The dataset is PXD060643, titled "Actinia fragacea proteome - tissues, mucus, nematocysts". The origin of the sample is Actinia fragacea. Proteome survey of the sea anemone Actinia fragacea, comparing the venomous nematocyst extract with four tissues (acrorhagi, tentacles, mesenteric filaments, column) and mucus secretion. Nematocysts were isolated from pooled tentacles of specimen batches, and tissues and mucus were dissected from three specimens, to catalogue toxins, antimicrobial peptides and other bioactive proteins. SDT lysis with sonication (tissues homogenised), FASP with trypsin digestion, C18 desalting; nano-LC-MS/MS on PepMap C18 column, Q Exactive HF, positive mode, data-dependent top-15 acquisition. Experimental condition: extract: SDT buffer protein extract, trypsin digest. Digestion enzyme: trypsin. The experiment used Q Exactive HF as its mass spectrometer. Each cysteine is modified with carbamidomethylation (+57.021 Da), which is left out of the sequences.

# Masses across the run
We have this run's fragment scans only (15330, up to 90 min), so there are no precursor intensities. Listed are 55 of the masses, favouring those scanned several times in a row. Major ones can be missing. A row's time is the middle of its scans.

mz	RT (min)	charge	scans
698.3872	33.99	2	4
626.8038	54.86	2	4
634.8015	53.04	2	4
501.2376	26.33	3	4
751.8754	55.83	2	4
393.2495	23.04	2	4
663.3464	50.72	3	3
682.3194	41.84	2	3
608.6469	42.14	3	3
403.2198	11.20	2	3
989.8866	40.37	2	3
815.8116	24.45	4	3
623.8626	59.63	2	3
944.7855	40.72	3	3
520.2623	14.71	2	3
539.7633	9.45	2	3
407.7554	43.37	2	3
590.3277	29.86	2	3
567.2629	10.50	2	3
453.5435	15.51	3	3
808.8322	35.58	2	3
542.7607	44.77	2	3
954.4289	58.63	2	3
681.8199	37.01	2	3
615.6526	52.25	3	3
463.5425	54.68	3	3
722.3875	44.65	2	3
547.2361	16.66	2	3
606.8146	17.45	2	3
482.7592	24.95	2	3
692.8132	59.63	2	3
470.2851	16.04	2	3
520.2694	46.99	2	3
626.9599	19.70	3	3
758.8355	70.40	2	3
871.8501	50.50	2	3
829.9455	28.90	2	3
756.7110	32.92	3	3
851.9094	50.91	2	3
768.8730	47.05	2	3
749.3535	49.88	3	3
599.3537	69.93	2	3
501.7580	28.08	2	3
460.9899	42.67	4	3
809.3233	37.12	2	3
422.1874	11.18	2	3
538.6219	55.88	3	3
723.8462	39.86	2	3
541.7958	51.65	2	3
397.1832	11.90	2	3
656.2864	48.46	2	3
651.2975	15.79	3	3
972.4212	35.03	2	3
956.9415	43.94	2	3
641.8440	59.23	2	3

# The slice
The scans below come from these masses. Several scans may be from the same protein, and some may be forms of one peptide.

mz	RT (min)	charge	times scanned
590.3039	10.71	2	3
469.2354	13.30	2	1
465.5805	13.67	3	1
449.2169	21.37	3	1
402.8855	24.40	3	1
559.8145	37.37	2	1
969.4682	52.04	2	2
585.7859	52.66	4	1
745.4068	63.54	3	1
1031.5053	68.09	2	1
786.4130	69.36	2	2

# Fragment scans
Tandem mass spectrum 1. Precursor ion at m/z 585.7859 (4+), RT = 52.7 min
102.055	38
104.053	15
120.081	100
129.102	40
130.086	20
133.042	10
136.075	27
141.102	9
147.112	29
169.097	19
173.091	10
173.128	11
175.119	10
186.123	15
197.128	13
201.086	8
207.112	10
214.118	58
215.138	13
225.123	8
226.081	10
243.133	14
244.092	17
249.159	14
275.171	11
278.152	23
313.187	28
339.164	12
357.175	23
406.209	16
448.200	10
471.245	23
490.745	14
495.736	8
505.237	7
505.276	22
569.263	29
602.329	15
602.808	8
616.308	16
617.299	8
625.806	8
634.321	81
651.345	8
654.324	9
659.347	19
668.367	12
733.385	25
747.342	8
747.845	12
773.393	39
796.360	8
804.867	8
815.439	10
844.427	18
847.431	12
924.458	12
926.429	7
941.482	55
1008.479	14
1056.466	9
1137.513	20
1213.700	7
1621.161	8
First choice: KKFESDCIELENNVENLMK [firm, 99%]
Annotation: 102.055 is imm. E, 104.053 is imm. M, 120.081 is imm. F, 129.102 is b2 2+, 130.086 is y1-NH3, 133.042 is imm. C(cam), 147.112 is y1, 186.123 is NV-CO internal, 214.118 is NV internal, 215.138 is IE-CO internal, 225.123 is IE-H2O internal, 226.081 is EN-H2O internal, 243.133 is IE internal, 244.092 is EN internal, 278.152 is y2, 339.164 is LEN-H2O internal, 357.175 is LEN internal, 448.200 is b7 2+, 495.736 is b8-H2O 2+, 505.276 is y4, 569.263 is b9 2+, 602.329 is b5-H2O, 616.308 is y5-H2O, 617.299 is y5-NH3, 625.806 is b10 2+, 634.321 is y5, 733.385 is y6, 747.342 is b12 2+, 747.845 is b12 2+ 13C, 847.431 is y7, 1008.479 is b8, 1137.513 is b9

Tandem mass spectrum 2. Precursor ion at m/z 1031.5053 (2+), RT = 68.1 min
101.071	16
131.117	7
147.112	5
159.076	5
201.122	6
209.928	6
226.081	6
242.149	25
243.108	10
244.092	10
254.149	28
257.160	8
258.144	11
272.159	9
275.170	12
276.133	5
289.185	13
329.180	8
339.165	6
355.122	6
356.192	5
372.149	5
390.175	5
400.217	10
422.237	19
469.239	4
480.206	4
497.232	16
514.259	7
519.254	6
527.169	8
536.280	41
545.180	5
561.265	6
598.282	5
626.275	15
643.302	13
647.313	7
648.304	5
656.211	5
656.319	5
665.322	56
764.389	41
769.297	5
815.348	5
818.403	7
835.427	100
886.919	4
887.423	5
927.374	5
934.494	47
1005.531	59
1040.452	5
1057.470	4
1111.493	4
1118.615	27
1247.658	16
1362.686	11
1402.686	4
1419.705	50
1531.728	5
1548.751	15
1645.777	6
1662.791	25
First choice: ASLQNEGDELAVAVENFQK [firm, 99%]
Annotation: 101.071 is imm. Q, 147.112 is y1, 159.076 is b2, 201.122 is SL internal, 226.081 is NE-H2O internal, 242.149 is LQ internal, 243.108 is QN internal, 244.092 is NE internal, 254.149 is b3-H2O, 257.160 is y2-H2O, 258.144 is y2-NH3, 272.159 is b3, 275.170 is y2, 276.133 is FQ internal, 329.180 is SLQ internal, 356.192 is LQN internal, 372.149 is QNE internal, 390.175 is NFQ internal, 400.217 is b4, 422.237 is y3, 497.232 is b5-NH3, 514.259 is b5, 519.254 is y4-NH3, 536.280 is y4, 626.275 is b6-NH3, 643.302 is b6, 647.313 is y5-H2O, 665.322 is y5, 764.389 is y6, 815.348 is b8, 818.403 is y7-NH3, 835.427 is y7, 886.919 is y16-H2O 2+, 887.423 is y16-H2O 2+ 13C, 934.494 is y8, 1005.531 is y9, 1040.452 is b10-NH3, 1057.470 is b10, 1111.493 is b11-NH3, 1118.615 is y10, 1247.658 is y11, 1362.686 is y12, 1402.686 is y13-NH3, 1419.705 is y13, 1531.728 is y14-NH3, 1548.751 is y14, 1645.777 is y15-NH3, 1662.791 is y15

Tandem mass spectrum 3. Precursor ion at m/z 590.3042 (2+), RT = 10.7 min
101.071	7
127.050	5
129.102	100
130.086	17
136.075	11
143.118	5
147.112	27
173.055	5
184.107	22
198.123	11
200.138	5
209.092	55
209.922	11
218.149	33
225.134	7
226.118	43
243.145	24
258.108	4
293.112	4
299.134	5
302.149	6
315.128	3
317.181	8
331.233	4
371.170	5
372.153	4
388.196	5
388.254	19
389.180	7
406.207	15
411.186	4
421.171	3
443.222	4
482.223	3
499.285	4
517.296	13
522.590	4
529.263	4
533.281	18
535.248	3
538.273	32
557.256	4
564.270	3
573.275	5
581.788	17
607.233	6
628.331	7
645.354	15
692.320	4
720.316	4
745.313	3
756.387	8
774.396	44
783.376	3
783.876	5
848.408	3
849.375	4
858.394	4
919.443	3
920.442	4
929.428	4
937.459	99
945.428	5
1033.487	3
First choice: NKYEQEGIAK [firm, 99%]
Annotation: 101.071 is imm. Q, 129.102 is y1-H2O, 130.086 is y1-NH3, 136.075 is imm. Y, 147.112 is y1, 200.138 is y2-H2O, 218.149 is y2, 225.134 is b2-H2O, 226.118 is b2-NH3, 243.145 is b2, 258.108 is EQ internal, 293.112 is YE internal, 315.128 is QEG internal, 331.233 is y3, 388.196 is b3-H2O, 388.254 is y4, 389.180 is b3-NH3, 406.207 is b3, 421.171 is YEQ internal, 499.285 is y5-H2O, 517.296 is y5, 533.281 is y9 2+, 535.248 is b4, 581.788 is prec-NH3 2+, 628.331 is y6-NH3, 645.354 is y6, 756.387 is y7-H2O, 774.396 is y7, 849.375 is b7, 919.443 is y8-H2O, 920.442 is y8-NH3, 937.459 is y8, 945.428 is b8-NH3, 1033.487 is b9

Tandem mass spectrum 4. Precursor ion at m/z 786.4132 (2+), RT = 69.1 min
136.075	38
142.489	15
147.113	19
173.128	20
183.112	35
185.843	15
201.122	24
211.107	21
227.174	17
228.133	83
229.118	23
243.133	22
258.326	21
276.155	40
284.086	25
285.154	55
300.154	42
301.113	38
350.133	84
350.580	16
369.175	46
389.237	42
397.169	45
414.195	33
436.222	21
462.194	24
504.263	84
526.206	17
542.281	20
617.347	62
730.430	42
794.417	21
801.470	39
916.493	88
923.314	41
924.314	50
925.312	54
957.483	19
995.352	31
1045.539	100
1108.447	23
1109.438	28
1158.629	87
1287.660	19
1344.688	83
First choice: LNGELEDALIDLEK [firm, 99%]
Annotation: 147.113 is y1, 201.122 is ID-CO internal, 211.107 is b2-NH3, 227.174 is LI internal, 228.133 is b2, 229.118 is ID internal, 243.133 is EL internal, 276.155 is y2, 285.154 is b3, 300.154 is GEL internal, 301.113 is NGE internal, 389.237 is y3, 397.169 is b4-NH3, 414.195 is b4, 504.263 is y4, 617.347 is y5, 730.430 is y6, 801.470 is y7, 916.493 is y8, 1045.539 is y9, 1158.629 is y10, 1287.660 is y11, 1344.688 is y12

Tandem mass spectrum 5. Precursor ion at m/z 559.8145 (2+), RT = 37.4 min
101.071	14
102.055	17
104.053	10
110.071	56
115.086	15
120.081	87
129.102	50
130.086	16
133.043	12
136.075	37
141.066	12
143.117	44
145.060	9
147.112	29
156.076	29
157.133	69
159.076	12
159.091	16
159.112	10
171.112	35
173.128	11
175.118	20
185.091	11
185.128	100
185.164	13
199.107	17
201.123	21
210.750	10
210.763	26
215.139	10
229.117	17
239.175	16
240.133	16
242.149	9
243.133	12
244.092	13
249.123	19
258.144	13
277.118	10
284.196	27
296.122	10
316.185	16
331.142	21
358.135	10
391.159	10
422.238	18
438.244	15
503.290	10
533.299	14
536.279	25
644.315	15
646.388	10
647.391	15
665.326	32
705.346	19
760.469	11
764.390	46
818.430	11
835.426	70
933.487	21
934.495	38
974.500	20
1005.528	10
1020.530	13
Against scan 2, the neutral mass is about 943.38 Da lighter. Recurring here: that scan's y1, y3, y4, y5, y6, y7, y8 and y9.
First choice: LAVAVENFQK [firm, 99%]
Annotation: 101.071 is imm. Q, 102.055 is imm. E, 120.081 is imm. F, 129.102 is y1-H2O, 130.086 is y1-NH3, 147.112 is y1, 157.133 is a2, 185.128 is b2, 242.149 is AVA internal, 258.144 is y2-NH3, 284.196 is b3, 391.159 is ENF internal, 422.238 is y3, 536.279 is y4, 665.326 is y5, 764.390 is y6, 835.426 is y7, 934.495 is y8, 1005.528 is y9

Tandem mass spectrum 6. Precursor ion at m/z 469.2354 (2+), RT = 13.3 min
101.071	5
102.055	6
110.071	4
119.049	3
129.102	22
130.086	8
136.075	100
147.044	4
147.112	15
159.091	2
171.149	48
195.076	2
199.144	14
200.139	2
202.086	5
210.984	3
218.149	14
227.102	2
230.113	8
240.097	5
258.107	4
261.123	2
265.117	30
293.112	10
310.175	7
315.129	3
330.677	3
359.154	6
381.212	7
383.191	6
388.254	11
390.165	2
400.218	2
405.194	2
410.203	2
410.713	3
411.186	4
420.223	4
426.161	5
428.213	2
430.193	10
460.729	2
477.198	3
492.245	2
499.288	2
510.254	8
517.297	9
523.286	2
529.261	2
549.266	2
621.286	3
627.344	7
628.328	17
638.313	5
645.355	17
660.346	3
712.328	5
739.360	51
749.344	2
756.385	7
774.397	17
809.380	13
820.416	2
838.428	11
Against scan 3, this peptide measures about 242.14 Da lighter. Shared peaks include scan 3's y1, y2, y4, y5, y6 and y7. Moved by the same mass: scan 3's b4 to 293.112 (b2 here).
First choice: YEQEGIAK [firm, 99%]
Annotation: 101.071 is imm. Q, 102.055 is imm. E, 129.102 is y1-H2O, 130.086 is y1-NH3, 136.075 is imm. Y, 147.112 is y1, 200.139 is y2-H2O, 218.149 is y2, 230.113 is EQ-CO internal, 240.097 is EQ-H2O internal, 258.107 is EQ internal, 265.117 is a2, 293.112 is b2, 315.129 is QEG internal, 388.254 is y4, 428.213 is QEGI internal, 499.288 is y5-H2O, 517.297 is y5, 627.344 is y6-H2O, 628.328 is y6-NH3, 645.355 is y6, 756.385 is y7-H2O, 774.397 is y7

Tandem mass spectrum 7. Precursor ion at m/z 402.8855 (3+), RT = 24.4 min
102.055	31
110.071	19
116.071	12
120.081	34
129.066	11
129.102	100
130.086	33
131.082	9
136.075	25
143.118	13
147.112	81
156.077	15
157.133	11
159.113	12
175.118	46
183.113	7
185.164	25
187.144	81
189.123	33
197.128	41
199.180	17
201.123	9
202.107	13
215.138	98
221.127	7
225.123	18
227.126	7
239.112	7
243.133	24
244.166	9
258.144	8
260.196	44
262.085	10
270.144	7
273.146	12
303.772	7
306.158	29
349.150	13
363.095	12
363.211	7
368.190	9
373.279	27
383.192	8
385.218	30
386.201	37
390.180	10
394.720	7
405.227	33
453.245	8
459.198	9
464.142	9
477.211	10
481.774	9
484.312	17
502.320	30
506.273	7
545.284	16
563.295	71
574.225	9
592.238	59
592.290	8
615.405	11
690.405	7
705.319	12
First choice: KTCSDLEIIK [firm, 99%]
Annotation: 102.055 is imm. E, 129.102 is y1-H2O, 130.086 is y1-NH3, 147.112 is y1, 187.144 is y3 2+, 239.112 is b4 2+, 260.196 is y2, 363.095 is CSD internal, 373.279 is y3, 390.180 is b3, 459.198 is b4-H2O, 464.142 is TCSD internal, 477.211 is b4, 484.312 is y4-H2O, 502.320 is y4, 574.225 is b5-H2O, 592.238 is b5, 615.405 is y5, 705.319 is b6

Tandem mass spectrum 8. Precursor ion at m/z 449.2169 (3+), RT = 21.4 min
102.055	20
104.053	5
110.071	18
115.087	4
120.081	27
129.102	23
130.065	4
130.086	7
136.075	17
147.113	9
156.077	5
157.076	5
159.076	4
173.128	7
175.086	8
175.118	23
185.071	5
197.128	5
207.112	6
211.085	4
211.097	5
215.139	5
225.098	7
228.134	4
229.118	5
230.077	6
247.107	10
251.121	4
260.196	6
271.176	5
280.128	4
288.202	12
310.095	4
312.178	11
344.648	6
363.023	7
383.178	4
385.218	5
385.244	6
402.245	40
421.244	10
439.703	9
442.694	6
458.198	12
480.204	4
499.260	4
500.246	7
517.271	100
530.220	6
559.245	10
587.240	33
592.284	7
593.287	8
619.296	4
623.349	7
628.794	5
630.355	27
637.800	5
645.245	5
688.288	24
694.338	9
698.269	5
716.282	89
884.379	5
First choice: ADRDEEIDNLR [firm, 99%]
Annotation: 102.055 is imm. E, 159.076 is a2, 175.118 is y1, 228.134 is NL internal, 229.118 is ID internal, 230.077 is DN internal, 271.176 is y2-NH3, 288.202 is y2, 385.218 is y3-NH3, 402.245 is y3, 458.198 is b4, 499.260 is y4-H2O, 500.246 is y4-NH3, 517.271 is y4, 530.220 is RDEE internal, 559.245 is a5, 587.240 is b5, 628.794 is y10-H2O 2+, 630.355 is y5, 637.800 is y10 2+, 688.288 is a6, 698.269 is b6-H2O, 716.282 is b6

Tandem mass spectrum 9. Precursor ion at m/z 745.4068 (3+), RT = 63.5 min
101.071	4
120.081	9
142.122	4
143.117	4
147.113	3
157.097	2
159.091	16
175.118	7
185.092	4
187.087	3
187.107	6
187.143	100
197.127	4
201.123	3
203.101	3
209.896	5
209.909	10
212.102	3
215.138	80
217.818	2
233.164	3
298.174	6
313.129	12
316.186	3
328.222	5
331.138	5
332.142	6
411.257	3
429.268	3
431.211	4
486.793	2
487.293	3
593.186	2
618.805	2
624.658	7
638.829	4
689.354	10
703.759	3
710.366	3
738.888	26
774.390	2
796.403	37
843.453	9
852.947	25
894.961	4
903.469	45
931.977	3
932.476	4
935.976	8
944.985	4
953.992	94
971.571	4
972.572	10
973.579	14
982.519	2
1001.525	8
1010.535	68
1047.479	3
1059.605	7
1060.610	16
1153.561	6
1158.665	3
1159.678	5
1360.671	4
First choice: TLITTLDVTNYRPEEISLR [firm, 99%]
Annotation: 175.118 is y1, 185.092 is TT-H2O internal, 187.143 is a2, 197.127 is b2-H2O, 201.123 is VT internal, 203.101 is TT internal, 215.138 is b2, 298.174 is ITT-H2O internal, 316.186 is ITT internal, 328.222 is b3, 411.257 is b4-H2O, 429.268 is b4, 431.211 is TTLD internal, 638.829 is y10 2+, 689.354 is y11 2+, 738.888 is y12 2+, 796.403 is y13 2+, 843.453 is y7, 852.947 is y14 2+, 894.961 is y15-NH3 2+, 903.469 is y15 2+, 944.985 is y16-H2O 2+, 953.992 is y16 2+, 982.519 is y8-NH3, 1001.525 is y17-H2O 2+, 1010.535 is y17 2+, 1360.671 is y11-NH3

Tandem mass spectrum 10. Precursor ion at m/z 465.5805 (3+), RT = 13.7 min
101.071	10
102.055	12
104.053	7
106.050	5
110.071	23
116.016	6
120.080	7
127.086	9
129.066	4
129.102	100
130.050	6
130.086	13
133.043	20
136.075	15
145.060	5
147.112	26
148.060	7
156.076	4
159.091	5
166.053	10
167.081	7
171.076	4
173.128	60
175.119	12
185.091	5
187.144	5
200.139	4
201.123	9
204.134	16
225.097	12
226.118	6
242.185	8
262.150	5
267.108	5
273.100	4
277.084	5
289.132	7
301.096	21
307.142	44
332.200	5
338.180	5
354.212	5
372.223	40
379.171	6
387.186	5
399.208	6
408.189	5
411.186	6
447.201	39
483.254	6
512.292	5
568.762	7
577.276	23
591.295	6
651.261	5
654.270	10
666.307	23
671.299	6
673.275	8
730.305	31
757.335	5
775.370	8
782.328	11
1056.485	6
First choice: LKPPSENEQPAGK [good, 90%]
Annotation: 101.071 is imm. Q, 102.055 is imm. E, 129.102 is y1-H2O, 130.086 is y1-NH3, 147.112 is y1, 204.134 is y2, 242.185 is b2, 354.212 is y4-H2O, 372.223 is y4, 483.254 is y5-NH3, 568.762 is y11-NH3 2+, 577.276 is y11 2+, 1056.485 is y10

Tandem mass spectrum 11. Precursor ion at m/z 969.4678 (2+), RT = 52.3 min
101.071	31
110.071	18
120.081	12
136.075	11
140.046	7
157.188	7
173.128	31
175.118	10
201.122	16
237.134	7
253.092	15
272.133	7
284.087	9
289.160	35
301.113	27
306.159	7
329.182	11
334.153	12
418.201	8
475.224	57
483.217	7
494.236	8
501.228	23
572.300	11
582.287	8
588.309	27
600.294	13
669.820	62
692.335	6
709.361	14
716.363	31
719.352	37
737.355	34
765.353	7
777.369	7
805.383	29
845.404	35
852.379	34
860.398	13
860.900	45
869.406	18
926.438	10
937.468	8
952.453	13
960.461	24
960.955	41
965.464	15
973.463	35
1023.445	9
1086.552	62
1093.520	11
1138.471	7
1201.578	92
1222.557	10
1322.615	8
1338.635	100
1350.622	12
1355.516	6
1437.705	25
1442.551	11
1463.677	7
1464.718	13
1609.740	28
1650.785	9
First choice: SLQGDVHDLQEQLGEGGR [firm, 99%]
Annotation: 101.071 is imm. Q, 110.071 is imm. H, 173.128 is a2, 175.118 is y1, 201.122 is b2, 237.134 is VH internal, 253.092 is HD internal, 272.133 is y3-NH3, 289.160 is y3, 301.113 is QGD internal, 329.182 is b3, 418.201 is y4, 475.224 is y5, 483.217 is b5-H2O, 494.236 is HDLQ internal, 501.228 is b5, 572.300 is a6, 582.287 is b6-H2O, 588.309 is y6, 600.294 is b6, 669.820 is y12 2+, 709.361 is a7, 716.363 is y7, 719.352 is y13 2+, 737.355 is b7, 805.383 is y15 2+, 845.404 is y8, 852.379 is b8, 860.398 is y16-H2O 2+, 860.900 is y16-NH3 2+, 869.406 is y16 2+, 937.468 is a9, 960.461 is prec-H2O 2+, 960.955 is prec-NH3 2+, 965.464 is b9, 973.463 is y9, 1086.552 is y10, 1093.520 is b10, 1201.578 is y11, 1222.557 is b11, 1338.635 is y12, 1350.622 is b12, 1437.705 is y13, 1609.740 is y15

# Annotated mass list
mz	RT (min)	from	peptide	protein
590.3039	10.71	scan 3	NKYEQEGIAK	Myosin heavy chain, striated muscle-like isoform X1 (A0A6P8IE54)
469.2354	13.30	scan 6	YEQEGIAK	Myosin heavy chain, striated muscle-like isoform X1 (A0A6P8IE54)
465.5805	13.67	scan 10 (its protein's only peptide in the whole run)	LKPPSENEQPAGK	Glycylpeptide N-tetradecanoyltransferase (A0A6P8I0A3) (rests on one peptide)
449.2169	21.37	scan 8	ADRDEEIDNLR	Myosin heavy chain, striated muscle-like isoform X1 (A0A6P8IE54)
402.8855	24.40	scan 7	KTCSDLEIIK	Myosin heavy chain, striated muscle-like isoform X1 (A0A6P8IE54)
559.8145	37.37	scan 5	LAVAVENFQK	Myosin heavy chain, striated muscle-like isoform X1 (A0A6P8IE54)
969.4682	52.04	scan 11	SLQGDVHDLQEQLGEGGR	Myosin heavy chain, striated muscle-like isoform X1 (A0A6P8IE54)
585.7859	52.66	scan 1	KKFESDCIELENNVENLMK	Myosin heavy chain, striated muscle-like isoform X1 (A0A6P8IE54)
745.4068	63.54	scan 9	TLITTLDVTNYRPEEISLR	Heat shock protein homolog (A0A6P8ISI5)
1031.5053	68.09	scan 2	ASLQNEGDELAVAVENFQK	Myosin heavy chain, striated muscle-like isoform X1 (A0A6P8IE54)
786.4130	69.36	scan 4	LNGELEDALIDLEK	Myosin heavy chain, striated muscle-like isoform X1 (A0A6P8IE54)

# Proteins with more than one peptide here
- Scans 1, 2, 3, 4, 5, 6, 7, 8 and 11: 9 peptides of Myosin heavy chain, striated muscle-like isoform X1 (LOC116299520, A0A6P8IE54, Actinia tenebrosa). These scans cover residues 1212-1230, 1258-1267, 1363-1372, 1411-1424, 1494-1511, 1567-1577 and 1606-1624 of its 1948 residues.